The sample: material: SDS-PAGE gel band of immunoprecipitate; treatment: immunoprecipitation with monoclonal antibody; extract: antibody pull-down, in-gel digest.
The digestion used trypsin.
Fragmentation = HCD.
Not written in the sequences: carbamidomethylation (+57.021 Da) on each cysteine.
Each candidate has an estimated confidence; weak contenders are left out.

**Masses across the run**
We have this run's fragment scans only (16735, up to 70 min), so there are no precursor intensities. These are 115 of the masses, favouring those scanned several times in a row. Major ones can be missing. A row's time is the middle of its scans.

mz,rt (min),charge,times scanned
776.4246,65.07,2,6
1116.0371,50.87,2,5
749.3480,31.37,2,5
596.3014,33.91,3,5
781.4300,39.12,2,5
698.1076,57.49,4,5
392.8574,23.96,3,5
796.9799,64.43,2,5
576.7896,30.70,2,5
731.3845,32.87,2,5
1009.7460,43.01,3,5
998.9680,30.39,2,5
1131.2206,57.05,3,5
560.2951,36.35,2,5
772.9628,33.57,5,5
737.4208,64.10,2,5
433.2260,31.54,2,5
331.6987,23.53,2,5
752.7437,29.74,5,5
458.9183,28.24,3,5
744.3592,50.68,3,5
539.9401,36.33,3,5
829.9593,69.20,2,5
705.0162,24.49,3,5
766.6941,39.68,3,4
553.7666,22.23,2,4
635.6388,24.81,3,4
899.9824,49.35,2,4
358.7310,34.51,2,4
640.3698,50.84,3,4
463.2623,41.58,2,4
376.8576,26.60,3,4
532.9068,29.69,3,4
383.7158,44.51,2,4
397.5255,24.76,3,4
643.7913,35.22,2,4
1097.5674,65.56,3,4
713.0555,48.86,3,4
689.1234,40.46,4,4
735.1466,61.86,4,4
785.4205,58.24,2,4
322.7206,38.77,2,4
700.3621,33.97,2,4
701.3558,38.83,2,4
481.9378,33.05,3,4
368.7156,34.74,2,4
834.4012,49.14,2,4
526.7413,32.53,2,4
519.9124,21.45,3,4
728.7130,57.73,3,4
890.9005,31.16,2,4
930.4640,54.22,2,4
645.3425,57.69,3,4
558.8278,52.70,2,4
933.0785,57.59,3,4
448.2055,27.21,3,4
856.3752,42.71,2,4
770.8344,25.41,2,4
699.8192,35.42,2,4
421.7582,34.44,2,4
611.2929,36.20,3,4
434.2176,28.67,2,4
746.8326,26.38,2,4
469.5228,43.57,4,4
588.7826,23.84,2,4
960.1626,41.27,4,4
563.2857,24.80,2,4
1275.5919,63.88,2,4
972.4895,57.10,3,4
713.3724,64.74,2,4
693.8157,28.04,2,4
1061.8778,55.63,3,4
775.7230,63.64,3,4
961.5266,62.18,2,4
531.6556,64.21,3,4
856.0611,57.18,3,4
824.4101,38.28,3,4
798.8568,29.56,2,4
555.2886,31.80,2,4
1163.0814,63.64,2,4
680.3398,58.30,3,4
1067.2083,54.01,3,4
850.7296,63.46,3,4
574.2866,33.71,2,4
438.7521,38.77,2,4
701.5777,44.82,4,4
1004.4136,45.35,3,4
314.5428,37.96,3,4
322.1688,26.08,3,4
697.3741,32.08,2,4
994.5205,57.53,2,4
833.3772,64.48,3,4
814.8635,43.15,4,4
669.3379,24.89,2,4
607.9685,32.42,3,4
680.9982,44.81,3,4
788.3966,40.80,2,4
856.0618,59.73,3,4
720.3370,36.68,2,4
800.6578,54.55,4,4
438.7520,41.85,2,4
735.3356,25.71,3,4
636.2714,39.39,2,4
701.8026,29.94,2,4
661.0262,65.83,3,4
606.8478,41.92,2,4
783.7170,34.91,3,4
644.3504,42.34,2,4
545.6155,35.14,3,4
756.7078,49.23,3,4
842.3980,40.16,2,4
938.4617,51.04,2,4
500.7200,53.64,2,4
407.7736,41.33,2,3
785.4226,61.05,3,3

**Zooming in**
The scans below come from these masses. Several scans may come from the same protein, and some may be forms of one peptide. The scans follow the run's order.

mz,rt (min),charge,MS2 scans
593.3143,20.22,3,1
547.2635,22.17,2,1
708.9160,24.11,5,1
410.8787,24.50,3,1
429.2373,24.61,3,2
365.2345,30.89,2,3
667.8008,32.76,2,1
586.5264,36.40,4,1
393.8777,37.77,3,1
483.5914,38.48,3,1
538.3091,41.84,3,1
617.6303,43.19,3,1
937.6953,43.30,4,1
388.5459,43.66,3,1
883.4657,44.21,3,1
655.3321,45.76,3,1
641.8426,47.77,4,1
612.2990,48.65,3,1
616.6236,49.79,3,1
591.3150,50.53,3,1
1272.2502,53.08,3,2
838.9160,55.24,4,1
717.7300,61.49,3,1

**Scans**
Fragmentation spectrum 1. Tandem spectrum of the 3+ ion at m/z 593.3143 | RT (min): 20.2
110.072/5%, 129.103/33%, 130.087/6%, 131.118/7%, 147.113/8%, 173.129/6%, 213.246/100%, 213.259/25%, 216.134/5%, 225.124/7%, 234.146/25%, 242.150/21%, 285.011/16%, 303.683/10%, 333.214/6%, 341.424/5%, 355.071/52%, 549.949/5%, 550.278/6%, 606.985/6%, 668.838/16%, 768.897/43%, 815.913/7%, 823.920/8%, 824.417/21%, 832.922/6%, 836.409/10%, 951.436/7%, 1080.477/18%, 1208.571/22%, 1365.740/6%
Ranked matches:
- IQSIKKEDSSNSQVSK | high, 99%
Protein: EF-hand calcium-binding domain-containing protein 14 (EFCAB14, O75071, Homo sapiens)
Fragment assignments: 147.113 is y1, 234.146 is y2, 333.214 is y3, 836.409 is y8, 951.436 is y9, 1080.477 is y10, 1208.571 is y11, 668.838 is y12^2+, 768.897 is y14^2+, 832.922 is y15^2+, 242.150 is b2, 129.103 is y1-H2O, 130.087 is y1-NH3, 216.134 is y2-H2O, 823.920 is y15-H2O^2+, 824.417 is y15-NH3^2+, 225.124 is b2-NH3, 550.278 is b10-NH3^2+

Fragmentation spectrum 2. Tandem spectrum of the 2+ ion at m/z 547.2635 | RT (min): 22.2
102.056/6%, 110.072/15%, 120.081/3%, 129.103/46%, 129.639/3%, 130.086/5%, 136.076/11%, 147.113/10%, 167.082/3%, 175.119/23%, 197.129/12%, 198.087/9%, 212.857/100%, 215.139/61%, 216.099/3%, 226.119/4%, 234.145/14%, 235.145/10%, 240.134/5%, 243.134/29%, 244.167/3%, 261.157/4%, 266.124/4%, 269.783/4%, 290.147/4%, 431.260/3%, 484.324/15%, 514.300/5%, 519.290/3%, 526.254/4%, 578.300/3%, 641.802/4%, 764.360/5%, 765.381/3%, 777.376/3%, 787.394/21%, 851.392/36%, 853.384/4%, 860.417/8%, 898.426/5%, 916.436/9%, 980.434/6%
Ranked matches:
- IESGEM(+15.99)GLNK | high, 99%
Protein: EF-hand calcium-binding domain-containing protein 14 (EFCAB14, O75071, Homo sapiens)
Fragment assignments: 147.113 is y1, 261.157 is y2, 431.260 is y4, 578.300 is y5, 764.360 is y7, 851.392 is y8, 980.434 is y9, 243.134 is b2, 129.103 is y1-H2O, 130.086 is y1-NH3, 514.300 is y5-CH4SO, 787.394 is y8-CH4SO, 916.436 is y9-CH4SO, 215.139 is a2, 102.056 is imm E

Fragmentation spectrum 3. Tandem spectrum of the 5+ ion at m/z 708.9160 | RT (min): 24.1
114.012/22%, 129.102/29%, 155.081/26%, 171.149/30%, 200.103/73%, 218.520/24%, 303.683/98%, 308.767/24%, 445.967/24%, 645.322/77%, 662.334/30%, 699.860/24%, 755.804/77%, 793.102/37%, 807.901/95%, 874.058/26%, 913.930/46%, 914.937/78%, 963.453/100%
Ranked matches: unknown

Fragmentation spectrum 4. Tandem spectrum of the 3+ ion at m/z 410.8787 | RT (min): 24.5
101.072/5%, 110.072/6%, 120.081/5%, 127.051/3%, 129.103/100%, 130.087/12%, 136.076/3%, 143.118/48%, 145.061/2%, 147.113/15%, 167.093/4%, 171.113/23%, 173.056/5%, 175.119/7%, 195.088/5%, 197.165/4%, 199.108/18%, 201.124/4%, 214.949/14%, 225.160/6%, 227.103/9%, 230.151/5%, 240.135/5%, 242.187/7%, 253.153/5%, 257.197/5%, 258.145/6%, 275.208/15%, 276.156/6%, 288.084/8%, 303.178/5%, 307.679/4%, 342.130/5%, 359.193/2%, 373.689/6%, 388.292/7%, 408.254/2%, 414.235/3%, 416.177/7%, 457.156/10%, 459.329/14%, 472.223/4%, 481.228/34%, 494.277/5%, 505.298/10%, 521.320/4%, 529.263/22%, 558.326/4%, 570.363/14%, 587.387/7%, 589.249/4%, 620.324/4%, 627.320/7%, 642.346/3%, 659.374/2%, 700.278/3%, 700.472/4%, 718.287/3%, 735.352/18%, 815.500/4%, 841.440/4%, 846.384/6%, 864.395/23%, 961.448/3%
Ranked matches:
- GLVPEDDTKEK | high, 99%
Protein: Splicing factor 3A subunit 1 (SF3A1, Q15459, Homo sapiens)
Fragment assignments: 147.113 is y1, 276.156 is y2, 505.298 is y4, 253.153 is y4^2+, 620.324 is y5, 735.352 is y6, 864.395 is y7, 961.448 is y8, 481.228 is y8^2+, 171.113 is b2, 129.103 is y1-H2O, 130.087 is y1-NH3, 258.145 is y2-H2O, 846.384 is y7-H2O, 472.223 is y8-H2O^2+, 143.118 is a2, 242.187 is a3, 342.130 is int. PED, 359.193 is int. TKE, 457.156 is int. PEDD
Probably mixed in: LKGDDLQAIKK (3+), giving 275.208 is y2, 388.292 is y3, 414.235 is b4, 459.329 is y4, 529.263 is b5, 587.387 is y5, 642.346 is b6, 700.472 is y6, 815.500 is y7, 841.440 is b8

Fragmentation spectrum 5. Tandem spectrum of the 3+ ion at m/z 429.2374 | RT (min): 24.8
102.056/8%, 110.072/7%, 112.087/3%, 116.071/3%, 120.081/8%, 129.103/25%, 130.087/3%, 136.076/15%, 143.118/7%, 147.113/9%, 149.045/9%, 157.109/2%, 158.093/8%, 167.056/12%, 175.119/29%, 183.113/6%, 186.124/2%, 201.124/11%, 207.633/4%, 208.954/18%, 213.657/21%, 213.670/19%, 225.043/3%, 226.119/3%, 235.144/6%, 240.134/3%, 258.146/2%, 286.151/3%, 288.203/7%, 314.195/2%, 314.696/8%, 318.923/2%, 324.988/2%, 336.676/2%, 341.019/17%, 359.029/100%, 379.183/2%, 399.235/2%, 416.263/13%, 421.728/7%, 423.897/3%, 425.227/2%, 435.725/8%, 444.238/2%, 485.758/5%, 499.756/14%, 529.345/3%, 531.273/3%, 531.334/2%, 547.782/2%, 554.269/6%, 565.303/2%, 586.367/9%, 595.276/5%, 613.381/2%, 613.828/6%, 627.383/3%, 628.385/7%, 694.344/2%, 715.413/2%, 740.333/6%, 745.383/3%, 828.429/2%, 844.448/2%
Ranked matches:
- RREEEGIQLR | low, 50%
- RREEEGLQLR | low, 50%
The sequence fits with Ile and with Leu.
Protein: Importin subunit alpha-5 (KPNA1, P52294, Homo sapiens) (or a close relative)
Fragment assignments (top candidate): 175.119 is y1, 288.203 is y2, 416.263 is y3, 529.345 is y4, 586.367 is y5, 715.413 is y6, 844.448 is y7, 565.303 is y9^2+, 157.109 is b2^2+, 286.151 is b4^2+, 379.183 is b6^2+, 435.725 is b7^2+, 499.756 is b8^2+, 158.093 is y1-NH3, 399.235 is y3-NH3, 425.227 is b3-NH3, 554.269 is b4-NH3, 740.333 is b6-NH3, 547.782 is b9-NH3^2+, 102.056 is imm E, 112.087 is imm R-NH3

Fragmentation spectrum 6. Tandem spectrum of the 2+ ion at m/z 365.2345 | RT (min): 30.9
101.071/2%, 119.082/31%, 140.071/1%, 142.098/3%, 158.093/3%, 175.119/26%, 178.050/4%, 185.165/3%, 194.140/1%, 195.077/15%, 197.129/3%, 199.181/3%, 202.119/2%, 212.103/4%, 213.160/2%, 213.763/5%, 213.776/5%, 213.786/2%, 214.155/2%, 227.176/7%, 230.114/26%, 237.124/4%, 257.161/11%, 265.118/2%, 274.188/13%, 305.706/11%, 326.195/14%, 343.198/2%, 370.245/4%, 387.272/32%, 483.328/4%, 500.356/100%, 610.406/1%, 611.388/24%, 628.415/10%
Ranked matches:
- GATLIVR | low, 50%
- GTAILVR | low, 45%
The evidence is split between these peptides.
Protein: Parathyroid hormone/parathyroid hormone-related peptide receptor (pth1r, Q9PVD3, Danio rerio), if the peptide is right
Fragment assignments (top candidate): 175.119 is y1, 274.188 is y2, 387.272 is y3, 500.356 is y4, 230.114 is b3, 343.198 is b4, 158.093 is y1-NH3, 257.161 is y2-NH3, 370.245 is y3-NH3, 483.328 is y4-NH3, 212.103 is b3-H2O, 101.071 is a2, 202.119 is a3, 185.165 is int. IV-CO, 199.181 is int. LI-CO, 213.160 is int. IV, 227.176 is int. LI

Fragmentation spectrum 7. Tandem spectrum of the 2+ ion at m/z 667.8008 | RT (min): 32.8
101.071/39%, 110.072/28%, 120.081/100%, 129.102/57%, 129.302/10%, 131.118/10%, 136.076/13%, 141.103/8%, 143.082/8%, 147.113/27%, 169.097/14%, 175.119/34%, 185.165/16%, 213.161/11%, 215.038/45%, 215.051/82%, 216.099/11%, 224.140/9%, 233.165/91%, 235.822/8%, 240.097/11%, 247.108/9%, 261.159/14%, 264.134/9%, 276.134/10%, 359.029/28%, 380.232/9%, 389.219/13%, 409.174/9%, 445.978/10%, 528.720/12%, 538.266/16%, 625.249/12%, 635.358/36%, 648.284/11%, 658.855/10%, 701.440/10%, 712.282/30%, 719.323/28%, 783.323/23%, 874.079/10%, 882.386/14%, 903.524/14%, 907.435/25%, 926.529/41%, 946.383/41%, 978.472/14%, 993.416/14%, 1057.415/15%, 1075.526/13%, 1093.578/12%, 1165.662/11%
Ranked matches:
- LFQYASTDM(+15.99)DK | high, 99%
Protein: Myocyte-specific enhancer factor 2D (MEF2D, Q14814, Homo sapiens) (or a close relative)
Fragment assignments: 147.113 is y1, 409.174 is y3, 625.249 is y5, 712.282 is y6, 783.323 is y7, 946.383 is y8, 261.159 is b2, 389.219 is b3, 129.102 is y1-H2O, 648.284 is y6-CH4SO, 719.323 is y7-CH4SO, 882.386 is y8-CH4SO, 1057.415 is y9-NH3, 528.720 is y9-H2O^2+, 233.165 is a2, 101.071 is imm Q, 120.081 is imm F, 136.076 is imm Y

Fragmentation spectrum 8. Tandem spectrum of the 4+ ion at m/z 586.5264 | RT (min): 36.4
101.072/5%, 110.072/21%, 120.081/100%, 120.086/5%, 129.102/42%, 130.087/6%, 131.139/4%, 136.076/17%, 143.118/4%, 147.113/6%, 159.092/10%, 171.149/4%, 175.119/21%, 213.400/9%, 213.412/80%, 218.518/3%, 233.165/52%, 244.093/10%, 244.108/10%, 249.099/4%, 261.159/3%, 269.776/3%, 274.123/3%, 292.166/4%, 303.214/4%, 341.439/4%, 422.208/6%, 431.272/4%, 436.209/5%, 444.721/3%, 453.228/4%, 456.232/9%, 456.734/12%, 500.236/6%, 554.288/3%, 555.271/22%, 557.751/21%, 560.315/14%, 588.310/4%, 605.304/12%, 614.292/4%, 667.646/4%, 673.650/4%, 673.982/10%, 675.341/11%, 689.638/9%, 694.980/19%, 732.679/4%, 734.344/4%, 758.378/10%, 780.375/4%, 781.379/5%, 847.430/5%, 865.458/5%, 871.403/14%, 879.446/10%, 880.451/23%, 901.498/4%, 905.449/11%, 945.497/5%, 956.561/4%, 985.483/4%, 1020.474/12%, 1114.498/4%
Ranked matches:
- FLGLYRDEHQDFM(+15.99)DEQKR | fairly high, 90%
Protein: Small ribosomal subunit protein mS33 (MRPS33, Q9Y291, Homo sapiens)
Fragment assignments: 175.119 is y1, 303.214 is y2, 560.315 is y4, 675.341 is y5, 694.980 is y16^3+, 732.679 is y17^3+, 261.159 is b2, 865.458 is b7, 758.378 is y6-CH4SO, 905.449 is y7-CH4SO, 1020.474 is y8-CH4SO, 233.165 is a2, 101.072 is imm Q, 110.072 is imm H, 120.081 is imm F, 136.076 is imm Y

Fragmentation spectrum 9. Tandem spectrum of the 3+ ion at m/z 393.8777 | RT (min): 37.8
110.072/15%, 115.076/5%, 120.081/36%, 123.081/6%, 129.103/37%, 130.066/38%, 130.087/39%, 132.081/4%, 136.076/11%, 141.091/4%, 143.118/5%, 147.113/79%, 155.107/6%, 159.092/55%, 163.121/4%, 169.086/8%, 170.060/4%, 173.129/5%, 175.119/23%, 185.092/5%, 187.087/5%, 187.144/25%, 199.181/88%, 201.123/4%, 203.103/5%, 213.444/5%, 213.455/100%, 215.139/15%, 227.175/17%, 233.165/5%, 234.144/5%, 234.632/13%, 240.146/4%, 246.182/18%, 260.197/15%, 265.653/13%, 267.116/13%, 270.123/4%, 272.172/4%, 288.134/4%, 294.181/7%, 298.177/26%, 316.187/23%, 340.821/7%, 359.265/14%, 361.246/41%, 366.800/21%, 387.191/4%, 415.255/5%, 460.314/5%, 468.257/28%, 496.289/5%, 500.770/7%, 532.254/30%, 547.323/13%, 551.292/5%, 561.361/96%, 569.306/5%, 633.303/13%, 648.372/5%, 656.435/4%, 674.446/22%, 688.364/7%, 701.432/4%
Ranked matches:
- M(+15.99)RLDTWTLK | high, 99%
Protein: Myocyte-specific enhancer factor 2D (MEF2D, Q14814, Homo sapiens)
Fragment assignments: 147.113 is y1, 260.197 is y2, 361.246 is y3, 547.323 is y4, 648.372 is y5, 532.254 is b4, 633.303 is b5, 129.103 is y1-H2O, 130.087 is y1-NH3, 265.653 is y4-NH3^2+, 240.146 is b2-CH4SO, 468.257 is b4-CH4SO, 569.306 is b5-CH4SO, 159.092 is imm W

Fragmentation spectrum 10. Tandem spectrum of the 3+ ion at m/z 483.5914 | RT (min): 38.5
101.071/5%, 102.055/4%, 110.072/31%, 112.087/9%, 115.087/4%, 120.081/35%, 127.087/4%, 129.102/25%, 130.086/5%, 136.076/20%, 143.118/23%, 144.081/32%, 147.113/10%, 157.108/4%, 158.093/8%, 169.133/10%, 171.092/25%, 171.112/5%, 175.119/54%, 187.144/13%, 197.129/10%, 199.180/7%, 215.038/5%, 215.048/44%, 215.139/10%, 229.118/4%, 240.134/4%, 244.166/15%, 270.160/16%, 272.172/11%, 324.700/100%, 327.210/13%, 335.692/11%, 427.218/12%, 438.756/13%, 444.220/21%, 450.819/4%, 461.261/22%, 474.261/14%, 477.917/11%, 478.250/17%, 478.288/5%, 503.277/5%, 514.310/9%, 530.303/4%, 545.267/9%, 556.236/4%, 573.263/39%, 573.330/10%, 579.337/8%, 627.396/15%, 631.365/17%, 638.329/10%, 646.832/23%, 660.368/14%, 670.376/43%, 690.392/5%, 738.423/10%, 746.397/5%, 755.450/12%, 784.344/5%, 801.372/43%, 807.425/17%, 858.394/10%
Ranked matches:
- RASEELDGLFRR | high, 99%
Protein: Myocyte-specific enhancer factor 2D (MEF2D, Q14814, Homo sapiens)
Fragment assignments: 175.119 is y1, 478.288 is y3, 324.700 is y5^2+, 438.756 is y7^2+, 503.277 is y8^2+, 646.832 is y11^2+, 158.093 is b3^2+, 444.220 is b4, 573.263 is b5, 801.372 is b7, 858.394 is b8, 157.108 is y1-H2O, 461.261 is y3-NH3, 631.365 is y5-NH3, 746.397 is y6-NH3, 556.236 is b5-NH3, 784.344 is b7-NH3, 545.267 is a5, 477.917 is p-NH3^3+, 143.118 is int. GL-CO, 171.112 is int. GL, 229.118 is int. LD, 102.055 is imm E, 112.087 is imm R-NH3, 120.081 is imm F, 478.250 is p-NH3^3+ M+1

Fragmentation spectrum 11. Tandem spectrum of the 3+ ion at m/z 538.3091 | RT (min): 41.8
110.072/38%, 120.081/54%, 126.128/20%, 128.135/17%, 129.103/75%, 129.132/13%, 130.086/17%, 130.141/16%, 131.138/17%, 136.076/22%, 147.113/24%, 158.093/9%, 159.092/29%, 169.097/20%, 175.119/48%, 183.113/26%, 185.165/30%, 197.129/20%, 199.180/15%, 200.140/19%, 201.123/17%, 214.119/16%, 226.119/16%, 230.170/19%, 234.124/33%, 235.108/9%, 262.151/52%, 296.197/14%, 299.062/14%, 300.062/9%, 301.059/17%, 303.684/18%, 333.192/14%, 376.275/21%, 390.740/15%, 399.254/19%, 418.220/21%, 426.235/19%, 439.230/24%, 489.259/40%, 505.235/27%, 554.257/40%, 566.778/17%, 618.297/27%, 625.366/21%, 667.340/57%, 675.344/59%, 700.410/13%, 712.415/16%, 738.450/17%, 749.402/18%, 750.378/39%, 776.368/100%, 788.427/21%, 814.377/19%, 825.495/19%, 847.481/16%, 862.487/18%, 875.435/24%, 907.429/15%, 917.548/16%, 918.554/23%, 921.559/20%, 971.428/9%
Ranked matches:
- RKELNALIGLAGDSR | fairly high, 90%
Protein: EF-hand calcium-binding domain-containing protein 14 (EFCAB14, O75071, Homo sapiens)
Fragment assignments: 175.119 is y1, 262.151 is y2, 505.235 is y5, 675.344 is y7, 788.427 is y8, 712.415 is b6, 825.495 is b7, 158.093 is y1-NH3, 921.559 is b8-NH3
Probably mixed in: AKPVTQIVSAEAWGR (3+), giving 200.140 is b2, 418.220 is y3, 489.259 is y4, 618.297 is y5, 625.366 is b6, 738.450 is b7, 776.368 is y7, 875.435 is y8

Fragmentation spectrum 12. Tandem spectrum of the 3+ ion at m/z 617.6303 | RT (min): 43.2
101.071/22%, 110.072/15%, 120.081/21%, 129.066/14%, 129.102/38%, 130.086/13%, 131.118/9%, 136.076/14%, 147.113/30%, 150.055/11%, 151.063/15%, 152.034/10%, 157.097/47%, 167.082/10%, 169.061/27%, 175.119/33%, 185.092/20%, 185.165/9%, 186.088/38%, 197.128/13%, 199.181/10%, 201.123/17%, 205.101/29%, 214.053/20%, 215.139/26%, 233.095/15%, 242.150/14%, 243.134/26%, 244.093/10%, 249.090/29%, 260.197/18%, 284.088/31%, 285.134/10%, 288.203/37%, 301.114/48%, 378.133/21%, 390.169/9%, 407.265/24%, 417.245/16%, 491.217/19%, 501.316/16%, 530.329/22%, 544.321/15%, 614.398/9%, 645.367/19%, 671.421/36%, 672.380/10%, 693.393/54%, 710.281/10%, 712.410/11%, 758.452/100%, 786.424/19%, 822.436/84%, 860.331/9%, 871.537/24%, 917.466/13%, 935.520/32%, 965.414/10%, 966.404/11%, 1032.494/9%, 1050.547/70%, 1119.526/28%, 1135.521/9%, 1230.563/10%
Ranked matches:
- TM(+15.99)ELLQSDMNQHFLK | high, 99%
Protein: EF-hand calcium-binding domain-containing protein 14 (EFCAB14, O75071, Homo sapiens)
Fragment assignments: 147.113 is y1, 260.197 is y2, 407.265 is y3, 544.321 is y4, 672.380 is y5, 786.424 is y6, 917.466 is y7, 1032.494 is y8, 1119.526 is y9, 249.090 is b2, 378.133 is b3, 491.217 is b4, 129.102 is y1-H2O, 130.086 is y1-NH3, 1230.563 is y10-NH3, 185.092 is b2-CH4SO, 390.169 is int. M(+15.99)EL, 101.071 is imm Q, 110.072 is imm H, 120.081 is imm F

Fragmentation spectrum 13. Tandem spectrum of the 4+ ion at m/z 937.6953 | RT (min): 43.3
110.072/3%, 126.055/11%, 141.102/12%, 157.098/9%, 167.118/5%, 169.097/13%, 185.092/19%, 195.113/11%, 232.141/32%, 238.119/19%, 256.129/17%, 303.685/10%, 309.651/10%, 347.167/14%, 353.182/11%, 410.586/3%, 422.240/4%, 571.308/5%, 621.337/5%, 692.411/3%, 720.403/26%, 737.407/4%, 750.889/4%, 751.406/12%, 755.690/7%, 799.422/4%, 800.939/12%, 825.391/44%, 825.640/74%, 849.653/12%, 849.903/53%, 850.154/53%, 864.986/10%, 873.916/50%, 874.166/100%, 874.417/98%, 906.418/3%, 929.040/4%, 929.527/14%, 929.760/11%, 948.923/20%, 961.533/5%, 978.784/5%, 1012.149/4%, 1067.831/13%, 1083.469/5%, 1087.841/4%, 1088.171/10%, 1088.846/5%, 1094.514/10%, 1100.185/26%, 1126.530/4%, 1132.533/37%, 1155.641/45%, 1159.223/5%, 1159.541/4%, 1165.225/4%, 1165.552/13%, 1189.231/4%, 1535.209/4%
Ranked matches:
- SPAPPPPAVFPAARPEPGDGLSSPAGGSYETGDRDDGR | fairly high, 90%
Protein: Myocyte-specific enhancer factor 2D (MEF2D, Q14814, Homo sapiens)
Fragment assignments: 232.141 is y2, 347.167 is y3, 309.651 is y5^2+, 948.923 is y19^2+, 1083.469 is y22^2+, 929.760 is y28^3+, 978.784 is y29^3+, 1067.831 is y32^3+, 1100.185 is y33^3+, 1132.533 is y34^3+, 873.916 is y35^4+, 185.092 is b2, 256.129 is b3, 353.182 is b4, 238.119 is b3-H2O, 157.098 is a2, 874.166 is y35^4+ M+1, 874.417 is y35^4+ M+2

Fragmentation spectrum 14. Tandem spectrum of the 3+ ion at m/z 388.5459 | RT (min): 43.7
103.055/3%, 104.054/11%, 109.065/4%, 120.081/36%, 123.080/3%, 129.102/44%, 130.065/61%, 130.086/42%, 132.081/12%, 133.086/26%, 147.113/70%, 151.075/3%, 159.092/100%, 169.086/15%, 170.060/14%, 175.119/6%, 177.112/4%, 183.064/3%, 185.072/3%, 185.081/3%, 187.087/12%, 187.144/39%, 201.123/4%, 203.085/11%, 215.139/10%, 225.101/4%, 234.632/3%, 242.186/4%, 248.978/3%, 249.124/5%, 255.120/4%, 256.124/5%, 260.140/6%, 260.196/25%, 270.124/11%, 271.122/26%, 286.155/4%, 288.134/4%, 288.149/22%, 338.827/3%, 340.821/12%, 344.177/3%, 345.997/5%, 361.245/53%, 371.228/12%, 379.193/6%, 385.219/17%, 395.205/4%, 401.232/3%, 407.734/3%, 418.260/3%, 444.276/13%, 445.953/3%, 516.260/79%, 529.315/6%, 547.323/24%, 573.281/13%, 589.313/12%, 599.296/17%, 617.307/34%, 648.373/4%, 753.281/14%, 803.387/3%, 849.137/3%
Relative to scan 9, the neutral mass is about 16.00 Da lighter. Shared peaks include scan 9's y1, y2, y3, y4 and y5. Shifted by that mass: that scan's b4 to 516.260, b5 to 617.307.
Ranked matches:
- MRLDTWTLK | high, 99%
Protein: Myocyte-specific enhancer factor 2D (MEF2D, Q14814, Homo sapiens)
Fragment assignments: 147.113 is y1, 260.196 is y2, 361.245 is y3, 547.323 is y4, 648.373 is y5, 288.149 is b2, 401.232 is b3, 201.123 is b3^2+, 516.260 is b4, 617.307 is b5, 803.387 is b6, 129.102 is y1-H2O, 130.086 is y1-NH3, 242.186 is y2-H2O, 529.315 is y4-H2O, 271.122 is b2-NH3, 599.296 is b5-H2O, 589.313 is a5, 187.144 is int. TL-CO, 215.139 is int. TL, 260.140 is int. TW-CO, 270.124 is int. TW-H2O, 288.134 is int. TW, 385.219 is int. RLD, 104.054 is imm M, 159.092 is imm W

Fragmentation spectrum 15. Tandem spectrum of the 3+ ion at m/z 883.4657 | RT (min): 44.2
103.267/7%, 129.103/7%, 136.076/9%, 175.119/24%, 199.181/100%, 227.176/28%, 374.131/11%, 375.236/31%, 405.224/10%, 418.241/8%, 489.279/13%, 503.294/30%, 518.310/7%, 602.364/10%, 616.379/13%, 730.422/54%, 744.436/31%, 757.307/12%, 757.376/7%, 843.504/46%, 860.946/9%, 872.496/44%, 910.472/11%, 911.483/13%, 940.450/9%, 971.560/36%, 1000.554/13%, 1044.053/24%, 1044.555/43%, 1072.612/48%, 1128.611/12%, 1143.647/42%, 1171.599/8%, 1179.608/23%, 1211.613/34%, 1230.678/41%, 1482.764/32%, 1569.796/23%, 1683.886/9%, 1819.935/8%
Ranked matches:
- LISTM(+15.99)PGIHLSPEQQQQQLQSLR | high, 99%
Protein: Mediator of RNA polymerase II transcription subunit 9 (MED9, Q9NWA0, Homo sapiens)
Fragment assignments: 175.119 is y1, 375.236 is y3, 503.294 is y4, 616.379 is y5, 744.436 is y6, 872.496 is y7, 1000.554 is y8, 1128.611 is y9, 1482.764 is y12, 1569.796 is y13, 1819.935 is y15, 910.472 is y15^2+, 1044.053 is y18^2+, 1211.613 is y21^2+, 227.176 is b2, 1179.608 is y21-CH4SO^2+, 199.181 is a2, 405.224 is int. PGIH, 518.310 is int. PGIHL, 1044.555 is y18^2+ M+1

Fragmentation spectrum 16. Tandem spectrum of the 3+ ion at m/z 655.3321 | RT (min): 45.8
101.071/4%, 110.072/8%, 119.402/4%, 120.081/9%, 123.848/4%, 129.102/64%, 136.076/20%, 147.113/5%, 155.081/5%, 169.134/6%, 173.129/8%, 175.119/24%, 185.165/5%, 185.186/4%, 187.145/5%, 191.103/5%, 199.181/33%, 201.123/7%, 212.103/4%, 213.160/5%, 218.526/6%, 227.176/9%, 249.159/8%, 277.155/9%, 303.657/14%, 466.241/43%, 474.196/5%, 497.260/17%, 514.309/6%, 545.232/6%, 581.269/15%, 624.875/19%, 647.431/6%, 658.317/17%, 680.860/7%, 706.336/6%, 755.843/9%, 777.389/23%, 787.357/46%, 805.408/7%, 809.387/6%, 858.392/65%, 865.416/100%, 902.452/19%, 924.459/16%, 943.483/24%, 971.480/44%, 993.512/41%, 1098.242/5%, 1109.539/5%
Ranked matches:
- SRDDALEAIKGNLDGFSR | high, 99%
Protein: Synergin gamma (SYNRG, Q9UMZ2, Homo sapiens)
Fragment assignments: 175.119 is y1, 466.241 is y4, 581.269 is y5, 865.416 is y8, 993.512 is y9, 497.260 is y9^2+, 474.196 is b4, 545.232 is b5, 658.317 is b6, 787.357 is b7, 858.392 is b8, 971.480 is b9, 943.483 is a9, 120.081 is imm F

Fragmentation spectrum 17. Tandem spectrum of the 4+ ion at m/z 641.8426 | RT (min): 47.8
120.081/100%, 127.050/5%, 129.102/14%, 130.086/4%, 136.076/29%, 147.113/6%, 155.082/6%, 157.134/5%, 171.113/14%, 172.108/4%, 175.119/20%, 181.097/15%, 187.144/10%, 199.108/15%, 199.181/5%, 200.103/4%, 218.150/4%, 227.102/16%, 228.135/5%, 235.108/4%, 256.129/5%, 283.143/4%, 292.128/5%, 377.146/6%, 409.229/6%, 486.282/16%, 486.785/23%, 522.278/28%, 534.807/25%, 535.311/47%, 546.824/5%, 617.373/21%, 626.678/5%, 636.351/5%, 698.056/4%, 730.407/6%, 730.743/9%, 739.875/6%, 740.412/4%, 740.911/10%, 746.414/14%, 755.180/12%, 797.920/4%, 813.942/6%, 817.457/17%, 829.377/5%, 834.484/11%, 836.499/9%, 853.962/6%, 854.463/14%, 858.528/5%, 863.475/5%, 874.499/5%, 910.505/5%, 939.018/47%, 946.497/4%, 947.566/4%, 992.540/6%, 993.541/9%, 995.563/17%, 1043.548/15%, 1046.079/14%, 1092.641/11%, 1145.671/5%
Ranked matches:
- GDFGPTLGLLRPAPEPEAEGSAVKR | high, 99%
Protein: Myocyte-specific enhancer factor 2D (MEF2D, Q14814, Homo sapiens)
Fragment assignments: 175.119 is y1, 617.373 is y6, 746.414 is y7, 817.457 is y8, 409.229 is y8^2+, 946.497 is y9, 1043.548 is y10, 522.278 is y10^2+, 853.962 is y16^2+, 910.505 is y17^2+, 939.018 is y18^2+, 995.563 is y19^2+, 1046.079 is y20^2+, 377.146 is b4, 292.128 is a3, 155.082 is int. GP, 171.113 is int. LG, 181.097 is int. PT-H2O, 199.108 is int. PT, 227.102 is int. PE, 256.129 is int. GPT, 120.081 is imm F

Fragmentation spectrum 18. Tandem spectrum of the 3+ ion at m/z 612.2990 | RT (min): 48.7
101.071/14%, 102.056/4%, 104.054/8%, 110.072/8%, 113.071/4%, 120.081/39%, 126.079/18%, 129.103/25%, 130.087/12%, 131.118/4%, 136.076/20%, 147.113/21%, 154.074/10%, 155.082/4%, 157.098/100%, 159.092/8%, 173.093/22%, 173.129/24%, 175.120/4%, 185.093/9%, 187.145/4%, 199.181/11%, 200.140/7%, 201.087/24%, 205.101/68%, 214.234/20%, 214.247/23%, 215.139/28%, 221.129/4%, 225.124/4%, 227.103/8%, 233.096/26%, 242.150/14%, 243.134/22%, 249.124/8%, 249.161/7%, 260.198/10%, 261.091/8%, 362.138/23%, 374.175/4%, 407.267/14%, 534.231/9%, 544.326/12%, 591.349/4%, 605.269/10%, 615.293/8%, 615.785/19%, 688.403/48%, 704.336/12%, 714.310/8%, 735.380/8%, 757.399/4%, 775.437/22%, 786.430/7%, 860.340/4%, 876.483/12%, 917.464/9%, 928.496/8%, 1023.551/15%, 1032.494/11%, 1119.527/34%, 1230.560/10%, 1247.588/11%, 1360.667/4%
Relative to scan 12, the neutral mass is about 15.99 Da lighter. The peaks in common include that scan's y1, y2, y3, y4, y6, y7, y8 and y9. Moved by the same mass: scan 12's b2 to 233.096, b3 to 362.138.
Ranked matches:
- TMELLQSDMNQHFLK | high, 99%
Protein: EF-hand calcium-binding domain-containing protein 14 (EFCAB14, O75071, Homo sapiens)
Fragment assignments: 147.113 is y1, 260.198 is y2, 407.267 is y3, 544.326 is y4, 786.430 is y6, 917.464 is y7, 1032.494 is y8, 1119.527 is y9, 1247.588 is y10, 1360.667 is y11, 233.096 is b2, 362.138 is b3, 129.103 is y1-H2O, 130.087 is y1-NH3, 1230.560 is y10-NH3, 615.293 is y10-H2O^2+, 615.785 is y10-NH3^2+, 205.101 is a2, 374.175 is int. MEL, 101.071 is imm Q, 102.056 is imm E, 104.054 is imm M, 110.072 is imm H, 120.081 is imm F

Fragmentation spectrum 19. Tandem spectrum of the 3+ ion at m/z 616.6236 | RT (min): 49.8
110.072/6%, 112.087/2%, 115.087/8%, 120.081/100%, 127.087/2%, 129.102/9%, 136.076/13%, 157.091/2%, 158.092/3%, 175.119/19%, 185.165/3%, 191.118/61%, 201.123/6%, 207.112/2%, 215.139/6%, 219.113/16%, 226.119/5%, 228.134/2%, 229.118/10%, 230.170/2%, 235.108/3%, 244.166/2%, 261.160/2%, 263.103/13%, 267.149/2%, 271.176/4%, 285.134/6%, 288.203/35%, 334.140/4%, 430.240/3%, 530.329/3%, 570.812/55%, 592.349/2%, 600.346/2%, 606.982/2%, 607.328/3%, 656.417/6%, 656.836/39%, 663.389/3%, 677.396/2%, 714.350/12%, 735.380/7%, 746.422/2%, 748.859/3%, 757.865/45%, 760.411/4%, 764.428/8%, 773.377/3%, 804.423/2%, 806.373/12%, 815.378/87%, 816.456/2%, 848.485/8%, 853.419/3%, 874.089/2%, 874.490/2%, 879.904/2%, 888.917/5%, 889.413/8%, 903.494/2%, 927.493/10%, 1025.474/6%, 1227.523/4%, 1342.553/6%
Ranked matches:
- AFDSDGDGRYSFLELR | high, 99%
Protein: EF-hand calcium-binding domain-containing protein 14 (EFCAB14, O75071, Homo sapiens)
Fragment assignments: 175.119 is y1, 288.203 is y2, 530.329 is y4, 677.396 is y5, 764.428 is y6, 927.493 is y7, 570.812 is y9^2+, 656.836 is y11^2+, 714.350 is y12^2+, 757.865 is y13^2+, 815.378 is y14^2+, 888.917 is y15^2+, 219.113 is b2, 334.140 is b3, 158.092 is y1-NH3, 271.176 is y2-NH3, 746.422 is y6-H2O, 748.859 is y13-H2O^2+, 806.373 is y14-H2O^2+, 879.904 is y15-H2O^2+, 191.118 is a2, 207.112 is int. SF-CO, 235.108 is int. SF, 261.160 is int. FL, 263.103 is int. FD, 112.087 is imm R-NH3, 120.081 is imm F, 136.076 is imm Y, 889.413 is y15^2+ M+1

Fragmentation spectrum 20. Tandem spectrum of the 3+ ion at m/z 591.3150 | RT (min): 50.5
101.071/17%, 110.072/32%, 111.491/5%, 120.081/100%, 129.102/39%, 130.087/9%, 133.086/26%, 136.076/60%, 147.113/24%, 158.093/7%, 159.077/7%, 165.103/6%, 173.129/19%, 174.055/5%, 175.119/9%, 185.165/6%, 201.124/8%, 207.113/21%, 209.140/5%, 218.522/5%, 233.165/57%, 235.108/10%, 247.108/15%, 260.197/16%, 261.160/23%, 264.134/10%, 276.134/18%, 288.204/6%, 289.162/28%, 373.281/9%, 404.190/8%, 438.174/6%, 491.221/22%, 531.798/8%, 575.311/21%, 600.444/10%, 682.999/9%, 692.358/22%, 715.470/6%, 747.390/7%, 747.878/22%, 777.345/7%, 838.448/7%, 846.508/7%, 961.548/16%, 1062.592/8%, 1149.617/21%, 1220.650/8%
Against scan 7, this peptide measures about 437.34 Da heavier. The peaks in common include that scan's b2 and y1. Moved by the same mass: that scan's y3 to 846.508 (y7 here), y5 to 1062.592 (y9 here), y6 to 1149.617 (y10 here), y7 to 1220.650 (y11 here).
Ranked matches:
- LFQYASTDMDKVLLK | high, 99%
Protein: Myocyte-specific enhancer factor 2D (MEF2D, Q14814, Homo sapiens) (or a close relative)
Fragment assignments: 147.113 is y1, 260.197 is y2, 373.281 is y3, 600.444 is y5, 715.470 is y6, 846.508 is y7, 961.548 is y8, 1062.592 is y9, 531.798 is y9^2+, 1149.617 is y10, 575.311 is y10^2+, 1220.650 is y11, 692.358 is y12^2+, 261.160 is b2, 129.102 is y1-H2O, 130.087 is y1-NH3, 747.390 is y13-H2O^2+, 747.878 is b13-H2O^2+, 233.165 is a2, 159.077 is int. AS, 207.113 is int. YA-CO, 235.108 is int. YA, 276.134 is int. FQ, 101.071 is imm Q, 120.081 is imm F, 136.076 is imm Y

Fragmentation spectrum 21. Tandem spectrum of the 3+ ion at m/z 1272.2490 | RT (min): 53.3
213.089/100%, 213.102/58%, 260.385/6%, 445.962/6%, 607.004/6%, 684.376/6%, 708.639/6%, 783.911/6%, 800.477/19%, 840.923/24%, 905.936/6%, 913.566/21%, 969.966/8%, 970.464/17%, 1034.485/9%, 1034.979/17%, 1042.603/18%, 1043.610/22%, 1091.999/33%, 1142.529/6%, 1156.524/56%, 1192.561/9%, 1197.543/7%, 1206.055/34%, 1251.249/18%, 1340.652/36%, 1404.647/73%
Ranked matches:
- RAFLQAILEHEEQDEEEDEVPDDETVNQM(+15.99)IAR | fairly high, 90%
Protein: Isoform 2 of SWI/SNF-related matrix-associated actin-dependent regulator of chromatin subfamily A member 4 (SMARCA4, P51532-2, Homo sapiens) (or a close relative)
Fragment assignments: 1192.561 is y10, 1404.647 is y12, 800.477 is b7, 913.566 is b8, 1042.603 is b9, 840.923 is b14^2+, 969.966 is b16^2+, 1034.485 is b17^2+, 1091.999 is b18^2+, 1156.524 is b19^2+, 1206.055 is b20^2+, 684.376 is y6-CH4SO, 1340.652 is y12-CH4SO, 1197.543 is b20-NH3^2+, 213.089 is int. PD, 970.464 is b16^2+ M+1, 1034.979 is b17^2+ M+1, 1043.610 is b9 M+1

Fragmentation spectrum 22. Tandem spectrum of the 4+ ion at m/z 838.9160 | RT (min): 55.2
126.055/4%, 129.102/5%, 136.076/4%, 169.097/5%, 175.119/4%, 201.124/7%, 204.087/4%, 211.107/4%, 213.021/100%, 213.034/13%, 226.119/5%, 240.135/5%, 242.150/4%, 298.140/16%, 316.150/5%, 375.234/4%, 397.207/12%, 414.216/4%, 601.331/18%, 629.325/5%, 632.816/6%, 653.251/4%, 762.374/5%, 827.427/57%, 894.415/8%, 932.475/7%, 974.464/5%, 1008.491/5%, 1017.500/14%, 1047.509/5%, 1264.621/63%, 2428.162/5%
Ranked matches:
- KTGQDVDGKLTYQEIWTSLGSAM(+15.99)PEPESLR | low, 60%
Protein: EF-hand calcium-binding domain-containing protein 14 (EFCAB14, O75071, Homo sapiens), if the peptide is right
Fragment assignments: 175.119 is y1, 375.234 is y3, 601.331 is y5, 827.427 is y7, 414.216 is y7^2+, 974.464 is y8, 629.325 is b6, 1017.500 is b18-NH3^2+, 136.076 is imm Y

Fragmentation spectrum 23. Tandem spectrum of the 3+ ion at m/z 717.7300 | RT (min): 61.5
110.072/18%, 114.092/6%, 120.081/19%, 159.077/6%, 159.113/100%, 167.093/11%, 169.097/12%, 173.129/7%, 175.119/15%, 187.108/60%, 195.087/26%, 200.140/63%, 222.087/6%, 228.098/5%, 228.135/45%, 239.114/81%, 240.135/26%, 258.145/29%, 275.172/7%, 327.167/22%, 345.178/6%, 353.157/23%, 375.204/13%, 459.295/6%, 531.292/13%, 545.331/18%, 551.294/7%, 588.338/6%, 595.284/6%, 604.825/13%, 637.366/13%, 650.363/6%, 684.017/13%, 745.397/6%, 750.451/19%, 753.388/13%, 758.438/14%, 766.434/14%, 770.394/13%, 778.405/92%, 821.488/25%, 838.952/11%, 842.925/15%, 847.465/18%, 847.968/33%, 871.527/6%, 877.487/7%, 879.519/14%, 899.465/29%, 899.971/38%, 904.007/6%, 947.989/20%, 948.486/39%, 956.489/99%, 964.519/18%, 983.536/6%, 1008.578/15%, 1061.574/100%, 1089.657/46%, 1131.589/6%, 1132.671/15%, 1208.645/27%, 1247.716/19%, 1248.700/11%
Ranked matches:
- SVASIGNTLNSVHLAVEALQK | high, 99%
Protein: EF-hand calcium-binding domain-containing protein 14 (EFCAB14, O75071, Homo sapiens)
Fragment assignments: 275.172 is y2, 459.295 is y4, 588.338 is y5, 758.438 is y7, 871.527 is y8, 1008.578 is y9, 847.465 is y16^2+, 904.007 is y17^2+, 187.108 is b2, 258.145 is b3, 345.178 is b4, 545.331 is y10-H2O^2+, 838.952 is y16-NH3^2+, 169.097 is b2-H2O, 240.135 is b3-H2O, 327.167 is b4-H2O, 159.113 is a2, 110.072 is imm H, 847.968 is y16^2+ M+1

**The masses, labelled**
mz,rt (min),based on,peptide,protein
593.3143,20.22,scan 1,IQSIKKEDSSNSQVSK,EFCAB14
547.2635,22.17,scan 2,IESGEM(+15.99)GLNK,EFCAB14
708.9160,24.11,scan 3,unassigned,-
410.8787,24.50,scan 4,GLVPEDDTKEK,SF3A1
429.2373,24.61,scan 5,RREEEGIQLR (I or L uncertain),KPNA1 (or a close relative)
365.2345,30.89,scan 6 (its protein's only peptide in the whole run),GATLIVR (only a guess),"pth1r, if the peptide is right (rests on one peptide)"
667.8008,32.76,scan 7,LFQYASTDM(+15.99)DK,MEF2D (or a close relative)
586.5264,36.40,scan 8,FLGLYRDEHQDFM(+15.99)DEQKR,MRPS33
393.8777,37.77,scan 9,M(+15.99)RLDTWTLK,MEF2D
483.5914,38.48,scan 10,RASEELDGLFRR,MEF2D
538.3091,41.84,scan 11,RKELNALIGLAGDSR,EFCAB14
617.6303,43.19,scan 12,TM(+15.99)ELLQSDMNQHFLK,EFCAB14
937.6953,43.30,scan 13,SPAPPPPAVFPAARPEPGDGLSSPAGGSYETGDRDDGR,MEF2D
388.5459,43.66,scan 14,MRLDTWTLK,MEF2D
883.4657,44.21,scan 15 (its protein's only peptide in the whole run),LISTM(+15.99)PGIHLSPEQQQQQLQSLR,MED9 (rests on one peptide)
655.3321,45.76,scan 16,SRDDALEAIKGNLDGFSR,SYNRG
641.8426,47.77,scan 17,GDFGPTLGLLRPAPEPEAEGSAVKR,MEF2D
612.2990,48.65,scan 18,TMELLQSDMNQHFLK,EFCAB14
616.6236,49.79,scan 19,AFDSDGDGRYSFLELR,EFCAB14
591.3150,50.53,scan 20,LFQYASTDMDKVLLK,MEF2D (or a close relative)
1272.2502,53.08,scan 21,RAFLQAILEHEEQDEEEDEVPDDETVNQM(+15.99)IAR,SMARCA4 (or a close relative)
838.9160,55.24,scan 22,KTGQDVDGKLTYQEIWTSLGSAM(+15.99)PEPESLR (uncertain),"EFCAB14, if the peptide is right"
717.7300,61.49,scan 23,SVASIGNTLNSVHLAVEALQK,EFCAB14

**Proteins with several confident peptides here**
- Scans 1, 2, 11, 12, 18, 19 and 23: 6 peptides of EF-hand calcium-binding domain-containing protein 14 (EFCAB14, O75071, Homo sapiens). These scans cover residues 4-18, 140-149, 194-214, 222-236, 354-369 and 475-490 of its 495 residues. Scan 22 may belong here too.
- Scans 7, 9, 10, 13, 14, 17 and 20: 6 peptides of Myocyte-specific enhancer factor 2D (MEF2D, Q14814, Homo sapiens). These scans cover residues 54-68, 119-130 and 450-521 of its 521 residues. 2 of the peptides could also come from a close relative.